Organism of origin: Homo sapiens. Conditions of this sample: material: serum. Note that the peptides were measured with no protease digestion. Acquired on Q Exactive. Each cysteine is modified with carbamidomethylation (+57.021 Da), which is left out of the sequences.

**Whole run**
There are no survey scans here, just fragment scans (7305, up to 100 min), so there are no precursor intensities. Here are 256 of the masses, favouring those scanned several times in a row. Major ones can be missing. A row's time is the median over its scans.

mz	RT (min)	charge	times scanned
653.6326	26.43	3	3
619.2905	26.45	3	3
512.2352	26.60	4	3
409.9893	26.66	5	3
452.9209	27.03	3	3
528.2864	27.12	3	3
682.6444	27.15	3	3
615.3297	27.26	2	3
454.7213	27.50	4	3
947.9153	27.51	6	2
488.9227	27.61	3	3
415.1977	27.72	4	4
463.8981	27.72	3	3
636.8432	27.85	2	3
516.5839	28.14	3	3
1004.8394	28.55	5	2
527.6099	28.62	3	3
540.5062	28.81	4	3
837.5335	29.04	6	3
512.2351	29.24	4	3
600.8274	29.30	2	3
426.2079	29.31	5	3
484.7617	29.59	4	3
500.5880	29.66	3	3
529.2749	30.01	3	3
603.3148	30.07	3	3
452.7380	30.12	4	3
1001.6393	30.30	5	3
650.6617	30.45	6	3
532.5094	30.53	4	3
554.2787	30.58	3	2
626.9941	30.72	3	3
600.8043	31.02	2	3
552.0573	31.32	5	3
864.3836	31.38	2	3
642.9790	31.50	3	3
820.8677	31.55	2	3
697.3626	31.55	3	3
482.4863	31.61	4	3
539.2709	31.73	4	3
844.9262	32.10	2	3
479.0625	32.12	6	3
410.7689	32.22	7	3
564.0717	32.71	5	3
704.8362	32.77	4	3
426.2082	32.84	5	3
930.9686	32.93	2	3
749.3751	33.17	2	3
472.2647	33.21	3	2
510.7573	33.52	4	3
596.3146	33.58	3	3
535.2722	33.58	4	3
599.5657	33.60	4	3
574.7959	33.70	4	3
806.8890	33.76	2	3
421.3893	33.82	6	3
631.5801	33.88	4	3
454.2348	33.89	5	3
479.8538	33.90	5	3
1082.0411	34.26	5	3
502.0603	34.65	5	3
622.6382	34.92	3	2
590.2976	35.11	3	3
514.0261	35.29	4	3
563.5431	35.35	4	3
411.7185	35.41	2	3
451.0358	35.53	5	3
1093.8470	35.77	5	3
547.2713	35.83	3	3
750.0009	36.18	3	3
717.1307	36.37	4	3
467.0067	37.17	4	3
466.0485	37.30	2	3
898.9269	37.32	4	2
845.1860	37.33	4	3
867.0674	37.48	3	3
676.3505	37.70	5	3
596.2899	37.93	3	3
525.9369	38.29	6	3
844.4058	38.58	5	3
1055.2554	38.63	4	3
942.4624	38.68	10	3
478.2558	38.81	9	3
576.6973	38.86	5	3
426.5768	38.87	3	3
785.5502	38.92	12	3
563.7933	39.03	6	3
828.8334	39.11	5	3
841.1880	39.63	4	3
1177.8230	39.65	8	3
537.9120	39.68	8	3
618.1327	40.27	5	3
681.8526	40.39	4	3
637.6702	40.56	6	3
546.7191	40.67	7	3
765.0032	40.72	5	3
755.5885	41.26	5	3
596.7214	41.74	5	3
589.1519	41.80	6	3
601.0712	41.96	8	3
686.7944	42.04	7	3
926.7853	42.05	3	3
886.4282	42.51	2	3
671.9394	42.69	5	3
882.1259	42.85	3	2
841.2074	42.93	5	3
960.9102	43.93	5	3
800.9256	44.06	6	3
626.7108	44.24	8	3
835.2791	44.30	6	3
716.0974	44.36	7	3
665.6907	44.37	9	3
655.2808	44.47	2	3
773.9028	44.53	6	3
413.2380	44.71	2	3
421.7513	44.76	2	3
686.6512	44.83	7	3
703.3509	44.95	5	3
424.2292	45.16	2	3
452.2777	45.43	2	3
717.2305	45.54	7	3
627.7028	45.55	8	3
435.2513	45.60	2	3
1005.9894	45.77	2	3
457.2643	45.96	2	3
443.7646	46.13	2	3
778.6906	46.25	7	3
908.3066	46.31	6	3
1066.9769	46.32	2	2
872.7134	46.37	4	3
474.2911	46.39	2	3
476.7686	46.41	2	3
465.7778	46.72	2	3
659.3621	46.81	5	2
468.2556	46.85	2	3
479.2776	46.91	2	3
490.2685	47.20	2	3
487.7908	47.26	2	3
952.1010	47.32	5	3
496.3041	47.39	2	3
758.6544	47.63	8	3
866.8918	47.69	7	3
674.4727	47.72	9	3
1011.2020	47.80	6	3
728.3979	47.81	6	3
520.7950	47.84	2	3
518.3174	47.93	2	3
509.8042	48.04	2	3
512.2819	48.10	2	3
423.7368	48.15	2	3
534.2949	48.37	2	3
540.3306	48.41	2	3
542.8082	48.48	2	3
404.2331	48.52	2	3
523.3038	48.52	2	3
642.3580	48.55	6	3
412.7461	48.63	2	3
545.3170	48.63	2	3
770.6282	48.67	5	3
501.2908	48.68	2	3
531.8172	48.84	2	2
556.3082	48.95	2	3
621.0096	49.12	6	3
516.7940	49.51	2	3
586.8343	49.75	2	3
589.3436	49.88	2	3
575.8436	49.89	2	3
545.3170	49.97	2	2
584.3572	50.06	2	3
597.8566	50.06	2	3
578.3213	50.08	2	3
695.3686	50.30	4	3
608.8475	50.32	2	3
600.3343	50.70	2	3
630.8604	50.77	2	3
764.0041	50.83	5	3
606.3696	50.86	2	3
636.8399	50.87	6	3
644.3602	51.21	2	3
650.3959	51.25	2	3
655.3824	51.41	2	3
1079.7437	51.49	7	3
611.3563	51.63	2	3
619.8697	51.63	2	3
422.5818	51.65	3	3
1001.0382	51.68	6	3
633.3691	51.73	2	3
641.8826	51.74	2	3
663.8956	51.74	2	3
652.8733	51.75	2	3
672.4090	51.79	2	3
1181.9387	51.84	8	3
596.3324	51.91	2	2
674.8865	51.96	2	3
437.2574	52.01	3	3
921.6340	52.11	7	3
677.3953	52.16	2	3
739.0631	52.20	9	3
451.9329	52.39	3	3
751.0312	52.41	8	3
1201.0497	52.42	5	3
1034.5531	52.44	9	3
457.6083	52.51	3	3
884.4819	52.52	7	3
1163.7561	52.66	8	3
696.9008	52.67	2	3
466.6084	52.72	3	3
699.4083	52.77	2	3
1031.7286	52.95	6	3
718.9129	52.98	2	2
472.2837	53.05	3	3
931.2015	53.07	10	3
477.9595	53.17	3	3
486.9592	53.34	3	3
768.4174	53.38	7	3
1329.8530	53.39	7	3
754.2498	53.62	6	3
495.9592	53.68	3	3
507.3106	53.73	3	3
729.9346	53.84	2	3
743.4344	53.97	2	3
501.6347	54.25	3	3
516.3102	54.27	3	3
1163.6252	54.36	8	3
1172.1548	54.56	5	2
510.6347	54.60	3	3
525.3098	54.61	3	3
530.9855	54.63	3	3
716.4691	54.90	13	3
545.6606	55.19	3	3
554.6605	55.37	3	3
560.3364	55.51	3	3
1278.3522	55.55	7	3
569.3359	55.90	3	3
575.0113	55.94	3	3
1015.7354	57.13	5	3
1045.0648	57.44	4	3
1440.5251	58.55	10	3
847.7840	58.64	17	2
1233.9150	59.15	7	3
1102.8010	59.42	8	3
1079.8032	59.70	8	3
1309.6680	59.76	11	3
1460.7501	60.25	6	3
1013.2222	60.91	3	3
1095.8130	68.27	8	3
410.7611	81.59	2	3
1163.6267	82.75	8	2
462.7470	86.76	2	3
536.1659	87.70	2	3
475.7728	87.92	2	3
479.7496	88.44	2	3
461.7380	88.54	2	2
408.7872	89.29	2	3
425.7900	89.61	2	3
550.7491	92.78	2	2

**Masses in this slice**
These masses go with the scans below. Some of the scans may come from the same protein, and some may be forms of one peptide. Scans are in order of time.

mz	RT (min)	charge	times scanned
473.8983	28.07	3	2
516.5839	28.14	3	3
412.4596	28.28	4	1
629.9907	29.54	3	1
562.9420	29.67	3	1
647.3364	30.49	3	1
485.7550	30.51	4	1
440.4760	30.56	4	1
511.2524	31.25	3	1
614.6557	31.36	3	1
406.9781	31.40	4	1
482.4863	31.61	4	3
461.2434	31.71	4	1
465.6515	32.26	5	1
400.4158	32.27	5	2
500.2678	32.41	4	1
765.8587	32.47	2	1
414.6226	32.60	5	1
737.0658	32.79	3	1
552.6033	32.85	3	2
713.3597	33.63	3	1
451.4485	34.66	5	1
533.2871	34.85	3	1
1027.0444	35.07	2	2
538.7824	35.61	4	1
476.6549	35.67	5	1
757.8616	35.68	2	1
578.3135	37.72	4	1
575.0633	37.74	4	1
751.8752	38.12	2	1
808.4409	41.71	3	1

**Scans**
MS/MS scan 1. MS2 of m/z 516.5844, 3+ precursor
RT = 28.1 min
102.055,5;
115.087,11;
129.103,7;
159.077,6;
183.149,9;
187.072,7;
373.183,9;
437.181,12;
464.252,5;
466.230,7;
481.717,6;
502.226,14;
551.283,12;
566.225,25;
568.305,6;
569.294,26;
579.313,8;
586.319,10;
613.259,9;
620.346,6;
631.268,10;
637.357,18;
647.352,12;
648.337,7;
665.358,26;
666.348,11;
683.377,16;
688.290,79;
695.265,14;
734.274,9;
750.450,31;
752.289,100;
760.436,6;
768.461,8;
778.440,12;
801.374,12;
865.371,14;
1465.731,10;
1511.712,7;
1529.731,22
What each peak is:
mz,ion
437.181,y3 +M(ox)RD
566.225,y4 +E
695.265,y5 +E
752.289,y6 +G
865.371,y7 +L
481.717,y8++ +P
586.319,b5
683.377,b6 +P
373.183,y3-CH4SO
502.226,y4-CH4SO
631.268,y5-CH4SO
688.290,y6-CH4SO
734.274,y6-H2O
801.374,y7-CH4SO
568.305,b5-H2O
569.294,b5-NH3
665.358,b6-H2O
666.348,b6-NH3
778.440,b7-H2O
159.077,GE-CO internal
187.072,GE internal
102.055,imm. E
Plausible peptides:
1) QEKLSPLGEEM(ox)RD 0.99

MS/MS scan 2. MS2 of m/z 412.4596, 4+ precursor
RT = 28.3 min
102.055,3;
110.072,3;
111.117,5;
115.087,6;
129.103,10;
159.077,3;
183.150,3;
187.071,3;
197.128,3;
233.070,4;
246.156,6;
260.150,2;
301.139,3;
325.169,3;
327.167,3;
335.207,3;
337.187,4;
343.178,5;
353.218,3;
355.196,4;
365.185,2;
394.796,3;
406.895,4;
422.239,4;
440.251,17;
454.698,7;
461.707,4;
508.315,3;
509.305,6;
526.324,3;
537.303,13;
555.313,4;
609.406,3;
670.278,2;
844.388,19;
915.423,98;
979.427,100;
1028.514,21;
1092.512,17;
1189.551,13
What each peak is:
mz,ion
246.156,y2 +RA
461.707,y7++
979.427,y8 +G
1092.512,y9 +L
1189.551,y10 +P
555.313,b5
915.423,y8-CH4SO
1028.514,y9-CH4SO
353.218,b3-H2O
440.251,b4-H2O
537.303,b5-H2O
102.055,a1
159.077,GE-CO internal
187.071,GE internal
355.196,SPLG internal
Plausible peptides:
1) EKLSPLGEEM(ox)RDRA 0.90

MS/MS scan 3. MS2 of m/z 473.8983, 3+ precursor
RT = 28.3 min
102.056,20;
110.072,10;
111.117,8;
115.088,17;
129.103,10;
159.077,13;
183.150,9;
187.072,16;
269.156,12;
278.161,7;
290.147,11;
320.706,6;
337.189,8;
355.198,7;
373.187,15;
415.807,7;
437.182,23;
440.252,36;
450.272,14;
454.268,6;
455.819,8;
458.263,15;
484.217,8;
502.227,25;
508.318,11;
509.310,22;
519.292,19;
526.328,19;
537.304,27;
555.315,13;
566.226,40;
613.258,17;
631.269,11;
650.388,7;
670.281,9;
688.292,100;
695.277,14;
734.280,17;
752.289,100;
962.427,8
Compared with scan 1, this peptide measures about 128.06 Da lighter. Shared peaks include that scan's y3, y4 and y6. Shifted by that mass: that scan's b5 to 458.263 (b4 here), b6 to 555.315 (b5 here).
What each peak is:
mz,ion
290.147,y2 +RD
437.182,y3 +M(ox)
566.226,y4 +E
752.289,y6 +GE
962.427,y8 +PL
458.263,b4
555.315,b5 +P
278.161,b5++
373.187,y3-CH4SO
502.227,y4-CH4SO
631.269,y5-CH4SO
688.292,y6-CH4SO
734.280,y6-H2O
440.252,b4-H2O
537.304,b5-H2O
269.156,b5-H2O++
650.388,b6-H2O
102.056,a1
159.077,GE-CO internal
187.072,GE internal
355.198,SPLG internal
Plausible peptides:
1) EKLSPLGEEM(ox)RD 0.99

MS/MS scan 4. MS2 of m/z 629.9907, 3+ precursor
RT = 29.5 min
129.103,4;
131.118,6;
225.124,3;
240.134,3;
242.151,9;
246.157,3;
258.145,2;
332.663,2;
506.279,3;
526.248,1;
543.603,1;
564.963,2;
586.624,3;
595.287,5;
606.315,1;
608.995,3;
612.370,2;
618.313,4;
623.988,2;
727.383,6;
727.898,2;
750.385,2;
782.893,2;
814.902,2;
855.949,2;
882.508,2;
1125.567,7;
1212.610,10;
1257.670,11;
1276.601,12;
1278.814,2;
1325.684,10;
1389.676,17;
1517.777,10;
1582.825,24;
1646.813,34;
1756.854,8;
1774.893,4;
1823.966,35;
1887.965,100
What each peak is:
mz,ion
246.157,y2 +RA
332.663,y5++ +M(ox)RD
595.287,y10++
1276.601,y11 +S
1389.676,y12 +L
1517.777,y13 +K
1646.813,y14 +E
1774.893,y15 +Q
242.151,b2 +LQ
612.370,b5 +EKL
1125.567,y10-CH4SO
1325.684,y12-CH4SO
750.385,y13-H2O++
1582.825,y14-CH4SO
814.902,y14-H2O++
1756.854,y15-H2O
225.124,b2-NH3
623.988,parent-H2O+++
1887.965,parent
Plausible peptides:
1) LQEKLSPLGEEM(ox)RDRA 0.99

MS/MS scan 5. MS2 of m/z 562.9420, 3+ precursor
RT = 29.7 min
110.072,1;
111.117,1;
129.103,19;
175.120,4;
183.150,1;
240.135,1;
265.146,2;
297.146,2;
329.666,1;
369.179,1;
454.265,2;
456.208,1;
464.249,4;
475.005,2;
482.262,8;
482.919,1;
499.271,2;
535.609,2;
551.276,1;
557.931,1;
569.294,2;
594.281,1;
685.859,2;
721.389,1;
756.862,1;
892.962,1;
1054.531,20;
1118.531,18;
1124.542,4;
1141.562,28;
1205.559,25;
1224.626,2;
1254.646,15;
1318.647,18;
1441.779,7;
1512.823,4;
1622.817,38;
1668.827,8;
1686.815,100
What each peak is:
mz,ion
175.120,y1 +R
297.146,y4++ +M(ox)RD
1118.531,y9
1205.559,y10 +S
1318.647,y11 +L
482.919,y12+++ +K
369.179,b3 +(pyro)-QEK
482.262,b4 +L
569.294,b5 +S
756.862,b13++
265.146,y4-CH4SO++
1054.531,y9-CH4SO
1141.562,y10-CH4SO
594.281,y10-H2O++
1254.646,y11-CH4SO
464.249,b4-H2O
454.265,a4
1686.815,parent
Plausible peptides:
1) (pyro)-QEKLSPLGEEM(ox)RDR 0.90

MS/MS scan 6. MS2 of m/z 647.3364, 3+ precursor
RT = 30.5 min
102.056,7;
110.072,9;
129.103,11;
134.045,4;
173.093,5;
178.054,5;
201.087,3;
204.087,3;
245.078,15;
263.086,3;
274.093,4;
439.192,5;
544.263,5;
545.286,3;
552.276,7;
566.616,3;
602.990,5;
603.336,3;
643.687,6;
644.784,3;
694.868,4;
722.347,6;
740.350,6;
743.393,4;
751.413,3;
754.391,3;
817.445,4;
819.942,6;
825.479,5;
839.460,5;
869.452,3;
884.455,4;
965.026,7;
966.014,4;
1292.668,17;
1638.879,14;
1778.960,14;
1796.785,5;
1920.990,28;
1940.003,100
What each peak is:
mz,ion
134.045,y1 +D
263.086,y2 +E
544.263,y5 +PAL
743.393,y7 +AK
694.868,y13++
751.413,y14++ +L
1638.879,y15 +H
819.942,y15++
884.455,y16++ +E
173.093,b2 +AT
439.192,b4 +EH
552.276,b5 +L
740.350,b7 +ST
839.460,b16++
245.078,y2-H2O
722.347,b7-H2O
1940.003,parent
102.056,imm. E
110.072,imm. H
Plausible peptides:
1) ATEHLSTLSEKAKPALED 0.99

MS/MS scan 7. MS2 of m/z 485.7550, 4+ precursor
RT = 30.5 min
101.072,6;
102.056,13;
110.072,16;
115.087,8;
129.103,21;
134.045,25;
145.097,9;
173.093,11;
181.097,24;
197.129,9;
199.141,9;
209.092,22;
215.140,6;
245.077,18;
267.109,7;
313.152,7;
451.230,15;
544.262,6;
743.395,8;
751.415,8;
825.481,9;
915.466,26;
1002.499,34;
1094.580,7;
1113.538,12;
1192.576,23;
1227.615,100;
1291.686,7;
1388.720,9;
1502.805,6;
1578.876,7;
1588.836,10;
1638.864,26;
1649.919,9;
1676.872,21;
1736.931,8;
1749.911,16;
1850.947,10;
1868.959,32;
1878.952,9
Same neutral mass as scan 6, at another charge and at about the same time. The peaks in common include that scan's b2, y1, y5, y7, y14++ and y15.
What each peak is:
mz,ion
134.045,y1 +D
544.262,y5
743.395,y7 +AK
1388.720,y13
751.415,y14++ +L
1638.864,y15 +H
1868.959,y17 +TE
173.093,b2 +AT
245.077,y2-H2O
1749.911,y16-H2O
1850.947,y17-H2O
145.097,a2
102.056,imm. E
110.072,imm. H
Plausible peptides:
1) ATEHLSTLSEKAKPALED 0.90

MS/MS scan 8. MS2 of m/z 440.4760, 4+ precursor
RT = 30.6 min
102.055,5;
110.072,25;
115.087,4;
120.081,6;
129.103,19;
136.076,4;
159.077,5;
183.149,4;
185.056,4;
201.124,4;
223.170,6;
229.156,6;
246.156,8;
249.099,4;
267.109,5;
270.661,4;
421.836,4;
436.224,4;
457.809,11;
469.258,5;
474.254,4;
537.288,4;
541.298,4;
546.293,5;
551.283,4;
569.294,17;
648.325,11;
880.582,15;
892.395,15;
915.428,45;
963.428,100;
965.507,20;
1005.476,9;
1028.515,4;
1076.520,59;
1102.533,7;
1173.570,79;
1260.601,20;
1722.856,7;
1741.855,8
Relative to scan 1, the neutral mass is about 211.14 Da heavier. Moved by the same mass: that scan's y3 to 648.325 (y5 here), y6 to 963.428 (y8 here), y7 to 1076.520 (y9 here).
What each peak is:
mz,ion
246.156,y2 +RA
648.325,y5 +MRD
963.428,y8 +GEE
1076.520,y9 +L
1173.570,y10 +P
1260.601,y11 +S
569.294,b5-NH3
201.124,LS internal
102.055,imm. E
Plausible peptides:
1) QEKLSPLGEEMRDRA 0.90

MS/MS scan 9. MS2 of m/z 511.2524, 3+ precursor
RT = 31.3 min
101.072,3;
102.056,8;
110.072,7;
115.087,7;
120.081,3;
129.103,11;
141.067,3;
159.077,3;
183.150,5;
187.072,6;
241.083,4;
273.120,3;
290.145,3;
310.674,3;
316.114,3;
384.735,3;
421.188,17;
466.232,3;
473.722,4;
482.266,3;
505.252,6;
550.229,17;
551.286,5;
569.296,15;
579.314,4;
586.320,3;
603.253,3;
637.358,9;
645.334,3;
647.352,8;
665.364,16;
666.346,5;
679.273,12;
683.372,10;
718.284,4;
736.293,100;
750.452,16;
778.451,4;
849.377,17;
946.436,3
Against scan 1, the neutral mass is about 16.00 Da lighter. Recurring here: that scan's b5 and b6. Shifted by that mass: that scan's y3 to 421.188, y4 to 550.229, y5 to 679.273, y6 to 736.293, y7 to 849.377.
What each peak is:
mz,ion
290.145,y2 +RD
421.188,y3 +M
550.229,y4 +E
679.273,y5 +E
736.293,y6 +G
849.377,y7 +L
946.436,y8 +P
473.722,y8++
586.320,b5
683.372,b6 +P
273.120,y2-NH3
718.284,y6-H2O
241.083,b2-NH3
482.266,b4-NH3
569.296,b5-NH3
665.364,b6-H2O
666.346,b6-NH3
778.451,b7-H2O
101.072,a1
505.252,parent-H2O+++
159.077,GE-CO internal
187.072,GE internal
316.114,GEE internal
102.056,imm. E
Plausible peptides:
1) QEKLSPLGEEMRD 0.99

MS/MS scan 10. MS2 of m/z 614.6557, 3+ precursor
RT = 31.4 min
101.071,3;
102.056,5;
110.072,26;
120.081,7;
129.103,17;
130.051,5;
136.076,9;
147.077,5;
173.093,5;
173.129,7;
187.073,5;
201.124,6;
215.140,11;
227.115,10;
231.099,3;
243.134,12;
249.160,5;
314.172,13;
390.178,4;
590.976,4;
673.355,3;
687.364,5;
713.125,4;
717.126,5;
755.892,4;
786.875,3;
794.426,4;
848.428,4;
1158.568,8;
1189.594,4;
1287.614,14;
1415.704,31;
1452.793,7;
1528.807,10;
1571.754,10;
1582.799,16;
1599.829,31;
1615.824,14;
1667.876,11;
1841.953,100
What each peak is:
mz,ion
227.115,y2 +HA
390.178,y3 +Y
1158.568,y11
1287.614,y12 +E
1415.704,y13 +K
1528.807,y14 +L
1599.829,y15 +A
243.134,b2 +LE
314.172,b3 +A
1452.793,b14
755.892,y14-H2O++
1582.799,y15-NH3
215.140,a2
1841.953,parent
102.056,imm. E
110.072,imm. H
136.076,imm. Y
Plausible peptides:
1) LEALKENGGARLAEYHA 0.90

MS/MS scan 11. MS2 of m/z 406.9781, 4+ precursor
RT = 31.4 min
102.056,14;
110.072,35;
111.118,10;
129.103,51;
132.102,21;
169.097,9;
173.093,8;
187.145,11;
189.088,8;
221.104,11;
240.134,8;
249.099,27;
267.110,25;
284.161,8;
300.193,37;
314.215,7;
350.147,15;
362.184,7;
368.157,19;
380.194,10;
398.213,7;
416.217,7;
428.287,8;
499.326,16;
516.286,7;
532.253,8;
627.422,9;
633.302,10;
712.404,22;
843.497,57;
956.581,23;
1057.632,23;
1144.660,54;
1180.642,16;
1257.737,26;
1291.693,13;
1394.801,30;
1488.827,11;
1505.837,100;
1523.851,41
What each peak is:
mz,ion
132.102,y1 +L
300.193,y3 +PA
428.287,y4 +K
499.326,y5 +A
627.422,y6 +K
314.215,y6++
843.497,y8 +SE
956.581,y9 +L
1057.632,y10 +T
1144.660,y11 +S
1257.737,y12 +L
1394.801,y13 +H
1523.851,y14 +E
368.157,b3 +TEH
1505.837,y14-H2O
350.147,b3-H2O
169.097,PA internal
189.088,ST internal
249.099,EH-H2O internal
267.110,EH internal
362.184,EHL-H2O internal
380.194,EHL internal
416.217,SEKA internal
102.056,imm. E
110.072,imm. H
Plausible peptides:
1) TEHLSTLSEKAKPAL 0.99

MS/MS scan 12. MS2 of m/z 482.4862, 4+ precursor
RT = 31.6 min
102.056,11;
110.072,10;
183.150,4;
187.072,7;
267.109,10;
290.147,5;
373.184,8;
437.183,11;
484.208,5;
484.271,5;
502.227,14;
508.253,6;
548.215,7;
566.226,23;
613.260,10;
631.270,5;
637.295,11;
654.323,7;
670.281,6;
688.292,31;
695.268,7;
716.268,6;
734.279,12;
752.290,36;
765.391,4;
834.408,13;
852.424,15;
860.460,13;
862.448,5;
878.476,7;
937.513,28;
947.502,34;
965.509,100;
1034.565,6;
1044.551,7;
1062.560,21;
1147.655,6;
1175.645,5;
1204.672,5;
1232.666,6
Relative to scan 1, the neutral mass is about 379.18 Da heavier. Shared peaks include scan 1's y3, y4, y5 and y6. Shifted by that mass: scan 1's b5 to 965.509 (b8 here), b6 to 1062.560 (b9 here).
What each peak is:
mz,ion
290.147,y2 +RD
437.183,y3 +M(ox)
566.226,y4 +E
695.268,y5 +E
752.290,y6 +G
267.109,b2 +HE
508.253,b4 +LQ
637.295,b5 +E
765.391,b6 +K
878.476,b7 +L
965.509,b8 +S
1062.560,b9 +P
1175.645,b10 +L
1232.666,b11 +G
373.184,y3-CH4SO
502.227,y4-CH4SO
548.215,y4-H2O
631.270,y5-CH4SO
688.292,y6-CH4SO
734.279,y6-H2O
860.460,b7-H2O
947.502,b8-H2O
1044.551,b9-H2O
937.513,a8
1034.565,a9
1147.655,a10
1204.672,a11
187.072,GE internal
102.056,imm. E
110.072,imm. H
Plausible peptides:
1) HELQEKLSPLGEEM(ox)RD 0.99

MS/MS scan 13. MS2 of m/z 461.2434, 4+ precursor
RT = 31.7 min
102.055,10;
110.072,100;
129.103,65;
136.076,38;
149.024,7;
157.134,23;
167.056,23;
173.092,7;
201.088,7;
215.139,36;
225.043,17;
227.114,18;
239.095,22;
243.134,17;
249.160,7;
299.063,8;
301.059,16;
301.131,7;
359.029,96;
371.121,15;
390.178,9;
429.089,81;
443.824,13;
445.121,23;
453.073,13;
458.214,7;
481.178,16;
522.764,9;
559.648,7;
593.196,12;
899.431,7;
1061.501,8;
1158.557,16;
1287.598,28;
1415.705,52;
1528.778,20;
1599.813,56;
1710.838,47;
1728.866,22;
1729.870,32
The same neutral mass as scan 10, at another charge and at about the same time. Shared peaks include scan 10's b2, y2, y3, y11, y12, y13, y14 and y15.
What each peak is:
mz,ion
227.114,y2 +HA
390.178,y3 +Y
522.764,y10++
1158.557,y11 +N
1287.598,y12 +E
1415.705,y13 +K
1528.778,y14 +L
1599.813,y15 +A
1728.866,y16 +E
243.134,b2 +LE
1710.838,y16-H2O
215.139,a2
173.092,EA-CO internal
201.088,EA internal
301.131,YH internal
102.055,imm. E
110.072,imm. H
136.076,imm. Y
1729.870,y16 isotope
Plausible peptides:
1) LEALKENGGARLAEYHA 0.99

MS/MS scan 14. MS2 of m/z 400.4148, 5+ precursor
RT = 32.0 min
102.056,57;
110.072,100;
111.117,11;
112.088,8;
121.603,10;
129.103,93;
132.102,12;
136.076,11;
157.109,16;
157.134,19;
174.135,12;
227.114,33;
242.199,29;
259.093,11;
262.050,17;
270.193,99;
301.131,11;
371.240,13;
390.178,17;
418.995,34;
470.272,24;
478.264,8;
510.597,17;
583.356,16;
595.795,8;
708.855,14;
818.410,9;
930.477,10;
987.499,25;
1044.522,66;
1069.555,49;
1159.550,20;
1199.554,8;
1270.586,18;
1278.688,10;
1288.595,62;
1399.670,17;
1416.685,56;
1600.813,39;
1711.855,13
Against scan 10, this peptide measures about 156.09 Da heavier. The peaks in common include scan 10's y2 and y3. Shifted by that mass: that scan's b3 to 470.272 (b4 here).
What each peak is:
mz,ion
227.114,y2 +HA
390.178,y3 +Y
930.477,y8
987.499,y9 +G
1044.522,y10 +G
270.193,b2 +RL
470.272,b4 +EA
583.356,b5 +L
1270.586,y12-NH3
1278.688,b12-NH3
242.199,a2
371.240,a3
301.131,YH internal
102.056,imm. E
110.072,imm. H
112.088,imm. R-NH3
136.076,imm. Y
Plausible peptides:
1) RLEALKENGGARLAEYHA 0.90

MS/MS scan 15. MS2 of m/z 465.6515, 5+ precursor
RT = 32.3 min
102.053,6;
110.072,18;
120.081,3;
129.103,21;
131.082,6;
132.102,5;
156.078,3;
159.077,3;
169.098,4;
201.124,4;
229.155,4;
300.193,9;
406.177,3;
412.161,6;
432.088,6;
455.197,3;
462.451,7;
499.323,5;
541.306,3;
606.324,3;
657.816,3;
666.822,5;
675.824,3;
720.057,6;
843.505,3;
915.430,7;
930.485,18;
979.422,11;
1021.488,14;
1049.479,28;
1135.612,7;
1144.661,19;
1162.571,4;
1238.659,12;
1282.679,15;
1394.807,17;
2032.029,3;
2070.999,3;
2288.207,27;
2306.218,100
Against scan 11, the neutral mass is about 699.34 Da heavier. The peaks in common include that scan's y1, y3, y5, y11 and y13.
What each peak is:
mz,ion
132.102,y1 +L
300.193,y3 +PA
499.323,y5 +AK
1144.661,y11
1394.807,y13 +HL
412.161,b3-H2O
1049.479,b9-H2O
1162.571,b10-H2O
675.824,b12-H2O++
102.053,a1
110.072,imm. H
Plausible peptides:
1) EYHAKATEHLSTLSEKAKPAL 0.90

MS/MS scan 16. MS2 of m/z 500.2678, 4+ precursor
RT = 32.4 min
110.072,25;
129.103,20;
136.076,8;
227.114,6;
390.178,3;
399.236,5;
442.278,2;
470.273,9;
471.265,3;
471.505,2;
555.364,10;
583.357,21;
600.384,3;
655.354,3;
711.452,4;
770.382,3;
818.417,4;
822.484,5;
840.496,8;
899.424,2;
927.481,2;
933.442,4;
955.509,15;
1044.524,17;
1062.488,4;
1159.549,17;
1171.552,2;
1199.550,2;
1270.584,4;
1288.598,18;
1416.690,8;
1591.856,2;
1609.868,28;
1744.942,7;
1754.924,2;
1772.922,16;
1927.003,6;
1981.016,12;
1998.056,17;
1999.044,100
Same neutral mass as scan 14, at another charge and at about the same time. Shared peaks include that scan's b4, b5, y2, y3 and y10.
What each peak is:
mz,ion
227.114,y2 +HA
390.178,y3 +Y
1044.524,y10
399.236,b3 +RLE
470.273,b4 +A
583.357,b5 +L
711.452,b6 +K
840.496,b7 +E
1270.584,y12-NH3
822.484,b7-H2O
1591.856,b15-NH3
1754.924,b16-NH3
442.278,a4
555.364,a5
1998.056,parent
110.072,imm. H
136.076,imm. Y
Plausible peptides:
1) RLEALKENGGARLAEYHA 0.90

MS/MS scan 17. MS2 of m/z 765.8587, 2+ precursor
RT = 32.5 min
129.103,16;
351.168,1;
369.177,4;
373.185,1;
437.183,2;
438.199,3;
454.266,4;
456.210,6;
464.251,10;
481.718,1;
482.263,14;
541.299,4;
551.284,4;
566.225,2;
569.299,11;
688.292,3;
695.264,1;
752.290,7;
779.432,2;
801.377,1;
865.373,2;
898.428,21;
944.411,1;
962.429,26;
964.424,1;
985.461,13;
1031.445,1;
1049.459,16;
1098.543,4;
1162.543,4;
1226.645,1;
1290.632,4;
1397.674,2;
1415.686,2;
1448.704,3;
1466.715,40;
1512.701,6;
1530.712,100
Compared with scan 1, this peptide measures about 17.03 Da lighter. The peaks in common include scan 1's y3, y4, y5, y6, y7 and y8++. Shifted by that mass: scan 1's b5 to 569.299.
What each peak is:
mz,ion
437.183,y3 +M(ox)RD
566.225,y4 +E
695.264,y5 +E
752.290,y6 +G
865.373,y7 +L
962.429,y8 +P
481.718,y8++
1049.459,y9 +S
1162.543,y10 +L
1290.632,y11 +K
369.177,b3 +(pyro)-QEK
482.263,b4 +L
569.299,b5 +S
779.432,b7 +PL
1397.674,b12
373.185,y3-CH4SO
688.292,y6-CH4SO
801.377,y7-CH4SO
898.428,y8-CH4SO
944.411,y8-H2O
985.461,y9-CH4SO
1031.445,y9-H2O
1098.543,y10-CH4SO
1226.645,y11-CH4SO
351.168,b3-H2O
464.251,b4-H2O
551.284,b5-H2O
454.266,a4
541.299,a5
1530.712,parent
Plausible peptides:
1) (pyro)-QEKLSPLGEEM(ox)RD 0.99

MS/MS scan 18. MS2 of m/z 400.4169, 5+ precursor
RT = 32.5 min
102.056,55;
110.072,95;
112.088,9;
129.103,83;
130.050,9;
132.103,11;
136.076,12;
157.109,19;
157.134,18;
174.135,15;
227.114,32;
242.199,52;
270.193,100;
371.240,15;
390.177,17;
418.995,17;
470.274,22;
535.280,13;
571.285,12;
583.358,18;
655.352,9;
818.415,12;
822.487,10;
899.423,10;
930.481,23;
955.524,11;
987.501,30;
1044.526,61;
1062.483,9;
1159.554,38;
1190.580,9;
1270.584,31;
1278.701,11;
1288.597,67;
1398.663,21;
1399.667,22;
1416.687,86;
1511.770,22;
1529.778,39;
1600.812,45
Same neutral mass as scan 16, at another charge and at about the same time. The peaks in common include scan 16's b4, b5, y2, y3 and y10.
What each peak is:
mz,ion
227.114,y2 +HA
390.177,y3 +Y
930.481,y8
987.501,y9 +G
1044.526,y10 +G
270.193,b2 +RL
470.274,b4 +EA
583.358,b5 +L
1270.584,y12-NH3
1511.770,y14-NH3
822.487,b7-H2O
1278.701,b12-NH3
242.199,a2
371.240,a3
102.056,imm. E
110.072,imm. H
112.088,imm. R-NH3
136.076,imm. Y
Plausible peptides:
1) RLEALKENGGARLAEYHA 0.90

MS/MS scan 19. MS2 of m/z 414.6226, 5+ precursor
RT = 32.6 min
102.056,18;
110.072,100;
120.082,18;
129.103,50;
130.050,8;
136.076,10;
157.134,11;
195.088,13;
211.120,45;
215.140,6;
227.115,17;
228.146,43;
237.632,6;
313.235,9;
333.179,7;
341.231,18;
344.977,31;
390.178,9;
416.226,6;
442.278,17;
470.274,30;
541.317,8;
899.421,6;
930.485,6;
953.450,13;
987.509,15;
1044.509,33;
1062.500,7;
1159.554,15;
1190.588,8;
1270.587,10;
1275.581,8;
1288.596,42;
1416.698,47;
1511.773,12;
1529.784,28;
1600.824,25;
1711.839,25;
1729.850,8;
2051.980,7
Against scan 18, the neutral mass is about 71.03 Da heavier. Recurring here: that scan's y2, y3, y8 and y9. Moved by the same mass: that scan's b2 to 341.231 (b3 here), b4 to 541.317 (b5 here).
What each peak is:
mz,ion
227.115,y2 +HA
390.178,y3 +Y
930.485,y8
987.509,y9 +G
228.146,b2 +AR
341.231,b3 +L
470.274,b4 +E
541.317,b5 +A
1270.587,y12-NH3
1511.773,y14-NH3
1711.839,y16-NH3
211.120,b2-NH3
313.235,a3
442.278,a4
102.056,imm. E
110.072,imm. H
136.076,imm. Y
Plausible peptides:
1) ARLEALKENGGARLAEYHA 0.99

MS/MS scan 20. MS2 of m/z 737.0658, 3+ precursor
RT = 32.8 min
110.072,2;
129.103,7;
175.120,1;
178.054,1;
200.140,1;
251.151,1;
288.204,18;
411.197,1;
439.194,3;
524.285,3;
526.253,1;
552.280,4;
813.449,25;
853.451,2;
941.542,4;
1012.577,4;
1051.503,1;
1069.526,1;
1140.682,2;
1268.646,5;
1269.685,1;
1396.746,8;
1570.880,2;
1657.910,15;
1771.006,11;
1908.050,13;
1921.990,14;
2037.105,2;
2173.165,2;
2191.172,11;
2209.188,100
Relative to scan 7, the neutral mass is about 269.18 Da heavier. Shifted by that mass: that scan's y5 to 813.449 (y7 here), y7 to 1012.577 (y9 here), y13 to 1657.910 (y15 here), y15 to 1908.050 (y17 here).
What each peak is:
mz,ion
175.120,y1 +R
288.204,y2 +L
813.449,y7
941.542,y8 +K
1012.577,y9 +A
1140.682,y10 +K
1570.880,y14
1657.910,y15 +S
1771.006,y16 +L
1908.050,y17 +H
2037.105,y18 +E
439.194,b4
552.280,b5 +L
853.451,b8 +STL
1069.526,b10 +SE
1268.646,b12 +KA
1396.746,b13 +K
1921.990,b18
1051.503,b10-H2O
526.253,b10-H2O++
411.197,a4
524.285,a5
2209.188,parent
200.140,KA internal
251.151,HL internal
110.072,imm. H
Plausible peptides:
1) ATEHLSTLSEKAKPALEDLR 0.99

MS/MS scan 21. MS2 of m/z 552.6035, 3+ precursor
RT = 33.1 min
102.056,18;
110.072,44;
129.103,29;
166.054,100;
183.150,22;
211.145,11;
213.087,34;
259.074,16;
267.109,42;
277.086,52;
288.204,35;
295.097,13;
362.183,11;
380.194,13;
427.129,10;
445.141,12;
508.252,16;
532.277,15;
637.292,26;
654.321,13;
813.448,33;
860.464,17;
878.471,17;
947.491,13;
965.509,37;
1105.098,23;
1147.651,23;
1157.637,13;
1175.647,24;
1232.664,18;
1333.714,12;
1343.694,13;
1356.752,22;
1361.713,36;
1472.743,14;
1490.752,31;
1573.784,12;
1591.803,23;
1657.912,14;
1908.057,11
Compared with scan 12, the neutral mass is about 271.13 Da lighter. The peaks in common include scan 12's b2, b4, b5, b7, b8, b10 and b11. Moved by the same mass: that scan's y3 to 166.054 (y1 here), y4 to 295.097 (y2 here).
What each peak is:
mz,ion
166.054,y1 +M(ox)
295.097,y2 +E
267.109,b2 +HE
380.194,b3 +L
508.252,b4 +Q
637.292,b5 +E
878.471,b7 +KL
965.509,b8 +S
1175.647,b10 +PL
1232.664,b11 +G
1361.713,b12 +E
1490.752,b13 +E
277.086,y2-H2O
362.183,b3-H2O
860.464,b7-H2O
947.491,b8-H2O
1157.637,b10-H2O
1343.694,b12-H2O
1472.743,b13-H2O
1147.651,a10
1333.714,a12
183.150,PL-CO internal
211.145,PL internal
102.056,imm. E
110.072,imm. H
Plausible peptides:
1) HELQEKLSPLGEEM(ox) 0.99

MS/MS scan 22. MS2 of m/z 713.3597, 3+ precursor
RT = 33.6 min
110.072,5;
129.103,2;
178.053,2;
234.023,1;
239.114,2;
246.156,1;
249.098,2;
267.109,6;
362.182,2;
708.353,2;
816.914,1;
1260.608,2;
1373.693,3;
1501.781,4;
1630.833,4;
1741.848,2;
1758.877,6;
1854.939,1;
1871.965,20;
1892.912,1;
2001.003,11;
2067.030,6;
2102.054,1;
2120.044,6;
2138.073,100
What each peak is:
mz,ion
246.156,y2 +RA
1260.608,y11
1373.693,y12 +L
1501.781,y13 +K
1630.833,y14 +E
1758.877,y15 +Q
1871.965,y16 +L
2001.003,y17 +E
267.109,b2 +HE
1892.912,b16
1741.848,y15-NH3
1854.939,y16-NH3
249.098,b2-H2O
362.182,b3-H2O
239.114,a2
2138.073,parent
110.072,imm. H
Plausible peptides:
1) HELQEKLSPLGEEMRDRA 0.90

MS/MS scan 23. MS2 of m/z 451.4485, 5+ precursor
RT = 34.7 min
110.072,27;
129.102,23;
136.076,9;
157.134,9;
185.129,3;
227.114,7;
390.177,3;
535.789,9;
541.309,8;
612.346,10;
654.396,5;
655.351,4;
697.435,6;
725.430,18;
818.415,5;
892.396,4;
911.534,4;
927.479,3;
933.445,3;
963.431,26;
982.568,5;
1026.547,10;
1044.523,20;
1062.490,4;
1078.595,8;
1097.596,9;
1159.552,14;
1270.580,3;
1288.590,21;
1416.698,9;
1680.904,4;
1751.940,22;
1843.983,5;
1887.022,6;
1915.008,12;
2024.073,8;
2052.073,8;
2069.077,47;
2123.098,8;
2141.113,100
Against scan 19, this peptide measures about 184.13 Da heavier. Shared peaks include that scan's y2 and y3. Moved by the same mass: scan 19's b4 to 654.396 (b6 here), b5 to 725.430 (b7 here).
What each peak is:
mz,ion
227.114,y2 +HA
390.177,y3 +Y
1044.523,y10
2069.077,y19
185.129,b2 +LA
654.396,b6
725.430,b7 +A
1270.580,y12-NH3
2052.073,y19-NH3
2123.098,y20-NH3
157.134,a2
697.435,a7
110.072,imm. H
136.076,imm. Y
Plausible peptides:
1) LAARLEALKENGGARLAEYHA 0.90

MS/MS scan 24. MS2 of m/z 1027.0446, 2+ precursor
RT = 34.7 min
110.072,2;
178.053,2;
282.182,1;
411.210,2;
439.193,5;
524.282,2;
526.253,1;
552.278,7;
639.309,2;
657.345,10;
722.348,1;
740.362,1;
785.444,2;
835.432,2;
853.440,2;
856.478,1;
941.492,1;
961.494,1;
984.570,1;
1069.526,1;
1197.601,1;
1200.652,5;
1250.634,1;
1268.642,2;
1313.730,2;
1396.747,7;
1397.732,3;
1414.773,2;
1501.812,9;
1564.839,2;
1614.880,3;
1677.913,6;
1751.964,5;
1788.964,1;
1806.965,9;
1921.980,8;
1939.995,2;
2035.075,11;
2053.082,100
Against scan 7, this peptide measures about 113.08 Da heavier. Moved by the same mass: that scan's y5 to 657.345 (y6 here), y7 to 856.478 (y8 here), y13 to 1501.812 (y14 here), y15 to 1751.964 (y16 here).
What each peak is:
mz,ion
657.345,y6
785.444,y7 +K
856.478,y8 +A
984.570,y9 +K
1200.652,y11 +SE
1313.730,y12 +L
1414.773,y13 +T
1501.812,y14 +S
1614.880,y15 +L
1751.964,y16 +H
439.193,b4
552.278,b5 +L
639.309,b6 +S
740.362,b7 +T
853.440,b8 +L
1069.526,b10 +SE
1197.601,b11 +K
1268.642,b12 +A
1396.747,b13 +K
1564.839,b15 +PA
1677.913,b16 +L
1806.965,b17 +E
1921.980,b18 +D
961.494,b18++
1397.732,y13-NH3
722.348,b7-H2O
835.432,b8-H2O
526.253,b10-H2O++
1250.634,b12-H2O
1788.964,b17-H2O
524.282,a5
2053.082,parent
282.182,PAL internal
110.072,imm. H
Plausible peptides:
1) ATEHLSTLSEKAKPALEDL 0.99

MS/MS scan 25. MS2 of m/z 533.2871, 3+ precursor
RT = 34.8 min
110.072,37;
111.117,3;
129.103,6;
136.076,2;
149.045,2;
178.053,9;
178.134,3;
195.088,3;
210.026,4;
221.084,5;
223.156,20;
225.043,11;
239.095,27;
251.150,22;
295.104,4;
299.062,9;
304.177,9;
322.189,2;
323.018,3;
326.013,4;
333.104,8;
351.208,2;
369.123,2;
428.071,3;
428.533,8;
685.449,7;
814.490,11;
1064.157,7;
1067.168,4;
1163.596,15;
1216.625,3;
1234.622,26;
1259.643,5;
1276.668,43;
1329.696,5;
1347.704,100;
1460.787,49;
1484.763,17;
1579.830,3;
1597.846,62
What each peak is:
mz,ion
685.449,y5
814.490,y6 +E
1276.668,y10
1347.704,y11 +A
1460.787,y12 +L
251.150,b2 +HL
322.189,b3 +A
1259.643,y10-NH3
1329.696,y11-H2O
304.177,b3-H2O
223.156,a2
1597.846,parent
110.072,imm. H
136.076,imm. Y
Plausible peptides:
1) HLAPYSDELRQRL 0.90

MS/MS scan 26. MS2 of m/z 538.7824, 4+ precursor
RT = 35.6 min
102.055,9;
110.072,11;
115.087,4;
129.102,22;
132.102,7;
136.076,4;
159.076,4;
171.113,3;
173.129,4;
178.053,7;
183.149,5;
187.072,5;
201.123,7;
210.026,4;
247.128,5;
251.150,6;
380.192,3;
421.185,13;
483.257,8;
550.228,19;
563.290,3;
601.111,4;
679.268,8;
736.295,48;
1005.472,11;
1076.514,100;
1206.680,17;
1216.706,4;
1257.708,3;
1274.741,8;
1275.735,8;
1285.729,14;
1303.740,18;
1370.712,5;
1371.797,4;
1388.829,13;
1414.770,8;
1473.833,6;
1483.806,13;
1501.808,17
Relative to scan 9, the neutral mass is about 620.37 Da heavier. Shared peaks include scan 9's y3, y4, y5 and y6. Shifted by that mass: scan 9's b5 to 1206.680 (b10 here), b6 to 1303.740 (b11 here).
What each peak is:
mz,ion
421.185,y3 +MRD
550.228,y4 +E
679.268,y5 +E
736.295,y6 +G
1206.680,b10
1303.740,b11 +P
1473.833,b13 +LG
1285.729,b11-H2O
1275.735,a11
380.192,LHE internal
102.055,imm. E
110.072,imm. H
Plausible peptides:
1) KLHELQEKLSPLGEEMRD 0.90

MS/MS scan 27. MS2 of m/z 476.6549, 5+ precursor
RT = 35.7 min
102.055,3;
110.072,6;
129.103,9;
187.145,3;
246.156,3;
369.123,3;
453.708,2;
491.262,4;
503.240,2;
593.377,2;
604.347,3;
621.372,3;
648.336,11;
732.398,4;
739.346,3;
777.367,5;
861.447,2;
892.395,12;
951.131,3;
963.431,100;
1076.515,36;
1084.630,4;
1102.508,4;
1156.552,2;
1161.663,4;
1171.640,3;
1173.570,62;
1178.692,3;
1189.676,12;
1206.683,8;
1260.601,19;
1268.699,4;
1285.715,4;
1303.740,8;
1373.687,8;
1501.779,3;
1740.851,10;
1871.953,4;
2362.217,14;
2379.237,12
Against scan 26, this peptide measures about 227.14 Da heavier. Recurring here: scan 26's b10 and b11. Moved by the same mass: scan 26's y4 to 777.367 (y6 here), y6 to 963.431 (y8 here).
What each peak is:
mz,ion
246.156,y2 +RA
777.367,y6
453.708,y7++ +E
963.431,y8 +G
1076.515,y9 +L
1173.570,y10 +P
1260.601,y11 +S
1373.687,y12 +L
1501.779,y13 +K
1871.953,y16 +LQE
621.372,b5
1206.683,b10
1303.740,b11 +P
1156.552,y10-NH3
491.262,b4-NH3
604.347,b5-NH3
732.398,b6-NH3
861.447,b7-NH3
1285.715,b11-H2O
593.377,a5
1178.692,a10
2379.237,parent
102.055,imm. E
110.072,imm. H
Plausible peptides:
1) KLHELQEKLSPLGEEMRDRA 0.99

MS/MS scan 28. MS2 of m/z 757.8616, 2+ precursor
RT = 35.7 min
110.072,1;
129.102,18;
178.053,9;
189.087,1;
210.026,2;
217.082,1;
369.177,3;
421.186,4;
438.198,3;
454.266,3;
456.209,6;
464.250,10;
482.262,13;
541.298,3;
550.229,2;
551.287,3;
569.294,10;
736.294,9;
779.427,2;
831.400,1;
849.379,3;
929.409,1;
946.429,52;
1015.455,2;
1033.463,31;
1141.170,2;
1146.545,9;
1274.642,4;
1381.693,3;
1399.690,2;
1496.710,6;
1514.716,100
Relative to scan 17, the neutral mass is about 15.99 Da lighter. Recurring here: that scan's b3, b4, b5 and b7. Moved by the same mass: that scan's y3 to 421.186, y4 to 550.229, y6 to 736.294, y7 to 849.379, y8 to 946.429.
What each peak is:
mz,ion
421.186,y3 +MRD
550.229,y4 +E
736.294,y6 +GE
849.379,y7 +L
946.429,y8 +P
1033.463,y9 +S
1146.545,y10 +L
1274.642,y11 +K
369.177,b3 +(pyro)-QEK
482.262,b4 +L
569.294,b5 +S
779.427,b7 +PL
929.409,y8-NH3
1015.455,y9-H2O
464.250,b4-H2O
551.287,b5-H2O
454.266,a4
541.298,a5
1514.716,parent
Plausible peptides:
1) (pyro)-QEKLSPLGEEMRD 0.99

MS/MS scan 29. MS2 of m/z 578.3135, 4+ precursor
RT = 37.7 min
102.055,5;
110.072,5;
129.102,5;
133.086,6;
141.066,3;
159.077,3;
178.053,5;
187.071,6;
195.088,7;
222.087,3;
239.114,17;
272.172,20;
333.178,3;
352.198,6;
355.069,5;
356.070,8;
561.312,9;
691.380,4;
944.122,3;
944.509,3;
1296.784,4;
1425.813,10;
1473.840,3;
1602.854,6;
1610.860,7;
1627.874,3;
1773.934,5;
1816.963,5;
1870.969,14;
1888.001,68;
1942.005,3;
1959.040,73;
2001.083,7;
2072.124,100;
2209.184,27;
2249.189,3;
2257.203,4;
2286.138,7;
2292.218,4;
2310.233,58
What each peak is:
mz,ion
1296.784,y11
1627.874,y14 +SDE
1888.001,y16 +PY
944.509,y16++
1959.040,y17 +A
2072.124,y18 +L
691.380,y18+++
2209.184,y19 +H
239.114,b2 +TH
352.198,b3 +L
1610.860,y14-NH3
1773.934,y15-NH3
1870.969,y16-NH3
1942.005,y17-NH3
333.178,b6-H2O++
2310.233,parent
102.055,imm. E
110.072,imm. H
Plausible peptides:
1) THLAPYSDELRQRLAARLEA 0.90

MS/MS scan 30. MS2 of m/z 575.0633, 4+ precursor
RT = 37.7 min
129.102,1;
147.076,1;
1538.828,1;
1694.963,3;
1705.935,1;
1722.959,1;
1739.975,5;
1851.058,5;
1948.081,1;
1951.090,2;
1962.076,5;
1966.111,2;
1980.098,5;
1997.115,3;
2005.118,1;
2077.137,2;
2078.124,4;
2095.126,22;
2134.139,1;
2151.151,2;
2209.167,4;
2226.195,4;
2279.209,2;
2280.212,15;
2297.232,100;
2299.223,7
What each peak is:
mz,ion
147.076,y2 +GA
1966.111,y18
1538.828,b13
1722.959,b15 +AL
1851.058,b16 +K
1980.098,b17 +E
2151.151,b19 +NG
2078.124,y19-NH3
1705.935,b15-NH3
1962.076,b17-H2O
2077.137,b18-NH3
2134.139,b19-NH3
1694.963,a15
2297.232,parent
Plausible peptides:
1) SDELRQRLAARLEALKENGGA 0.90

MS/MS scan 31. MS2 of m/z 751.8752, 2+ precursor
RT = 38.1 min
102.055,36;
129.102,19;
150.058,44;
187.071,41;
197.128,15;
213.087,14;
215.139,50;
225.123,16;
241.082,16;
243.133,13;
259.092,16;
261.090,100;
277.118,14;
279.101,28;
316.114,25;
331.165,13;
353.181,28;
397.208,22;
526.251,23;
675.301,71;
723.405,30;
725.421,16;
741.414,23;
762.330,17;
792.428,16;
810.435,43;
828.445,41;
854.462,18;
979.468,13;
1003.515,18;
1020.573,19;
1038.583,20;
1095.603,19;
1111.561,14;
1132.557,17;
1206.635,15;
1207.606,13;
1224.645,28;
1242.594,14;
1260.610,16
What each peak is:
mz,ion
150.058,y1 +M
279.101,y2 +E
675.301,y6
762.330,y7 +S
1003.515,y9 +KL
1132.557,y10 +E
1260.610,y11 +Q
243.133,b2 +EL
741.414,b6
828.445,b7 +S
1038.583,b9 +PL
1095.603,b10 +G
1224.645,b11 +E
261.090,y2-H2O
1242.594,y11-H2O
225.123,b2-H2O
353.181,b3-H2O
723.405,b6-H2O
810.435,b7-H2O
1020.573,b9-H2O
1206.635,b11-H2O
102.055,a1
215.139,a2
187.071,GE internal
241.082,EE-H2O internal
259.092,EE internal
316.114,GEE internal
397.208,PLGE internal
526.251,PLGEE internal
Plausible peptides:
1) ELQEKLSPLGEEM 0.99

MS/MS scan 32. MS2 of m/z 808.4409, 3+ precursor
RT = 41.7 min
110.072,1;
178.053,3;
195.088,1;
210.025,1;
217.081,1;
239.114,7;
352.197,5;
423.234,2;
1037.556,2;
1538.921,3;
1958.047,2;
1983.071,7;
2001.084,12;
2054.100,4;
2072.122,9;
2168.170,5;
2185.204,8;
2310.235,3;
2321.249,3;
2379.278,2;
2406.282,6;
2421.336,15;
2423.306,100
Compared with scan 29, this peptide measures about 113.08 Da heavier. Recurring here: scan 29's b2 and b3. Shifted by that mass: that scan's y16 to 2001.084 (y17 here), y17 to 2072.122 (y18 here), y18 to 2185.204 (y19 here).
What each peak is:
mz,ion
1538.921,y13
2001.084,y17
2072.122,y18 +A
2185.204,y19 +L
239.114,b2 +TH
352.197,b3 +L
423.234,b4 +A
1983.071,y17-H2O
2054.100,y18-H2O
2168.170,y19-NH3
2423.306,parent
110.072,imm. H
Plausible peptides:
1) THLAPYSDELRQRLAARLEAL 0.60

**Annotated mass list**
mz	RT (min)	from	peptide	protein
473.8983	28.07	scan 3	EKLSPLGEEM(ox)RD	APOA1
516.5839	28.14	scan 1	QEKLSPLGEEM(ox)RD	APOA1
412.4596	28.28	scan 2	EKLSPLGEEM(ox)RDRA	APOA1
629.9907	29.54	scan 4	LQEKLSPLGEEM(ox)RDRA	APOA1
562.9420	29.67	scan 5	(pyro)-QEKLSPLGEEM(ox)RDR	APOA1
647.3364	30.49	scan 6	ATEHLSTLSEKAKPALED	APOA1
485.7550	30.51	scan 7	ATEHLSTLSEKAKPALED	APOA1
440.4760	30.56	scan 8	QEKLSPLGEEMRDRA	APOA1
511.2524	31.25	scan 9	QEKLSPLGEEMRD	APOA1
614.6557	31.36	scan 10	LEALKENGGARLAEYHA	APOA1
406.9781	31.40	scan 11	TEHLSTLSEKAKPAL	APOA1
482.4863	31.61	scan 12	HELQEKLSPLGEEM(ox)RD	APOA1
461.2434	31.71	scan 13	LEALKENGGARLAEYHA	APOA1
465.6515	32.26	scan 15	EYHAKATEHLSTLSEKAKPAL	APOA1
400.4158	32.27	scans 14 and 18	RLEALKENGGARLAEYHA	APOA1
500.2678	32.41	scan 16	RLEALKENGGARLAEYHA	APOA1
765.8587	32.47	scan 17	(pyro)-QEKLSPLGEEM(ox)RD	APOA1
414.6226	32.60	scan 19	ARLEALKENGGARLAEYHA	APOA1
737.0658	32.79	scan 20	ATEHLSTLSEKAKPALEDLR	APOA1
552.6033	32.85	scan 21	HELQEKLSPLGEEM(ox)	APOA1
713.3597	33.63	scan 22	HELQEKLSPLGEEMRDRA	APOA1
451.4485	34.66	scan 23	LAARLEALKENGGARLAEYHA	APOA1
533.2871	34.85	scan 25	HLAPYSDELRQRL	APOA1
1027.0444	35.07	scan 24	ATEHLSTLSEKAKPALEDL	APOA1
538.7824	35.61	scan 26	KLHELQEKLSPLGEEMRD	APOA1
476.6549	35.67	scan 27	KLHELQEKLSPLGEEMRDRA	APOA1
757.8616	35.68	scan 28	(pyro)-QEKLSPLGEEMRD	APOA1
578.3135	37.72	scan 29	THLAPYSDELRQRLAARLEA	APOA1
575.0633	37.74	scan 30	SDELRQRLAARLEALKENGGA	APOA1
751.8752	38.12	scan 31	ELQEKLSPLGEEM	APOA1
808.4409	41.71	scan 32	THLAPYSDELRQRLAARLEAL (uncertain)	APOA1, if the peptide is right

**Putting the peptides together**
- Scans 1, 2, 3, 4, 5, 6, 7, 8, 9, 10, 11, 12, 13, 14, 15, 16, 17, 18, 19, 20, 21, 22, 23, 24, 25, 26, 27, 28, 29, 30 and 31: 24 peptides of Apolipoprotein A-I (APOA1, P02647). These scans cover residues 157-176 and 185-239 of its 267 residues. Scan 32 may belong here too.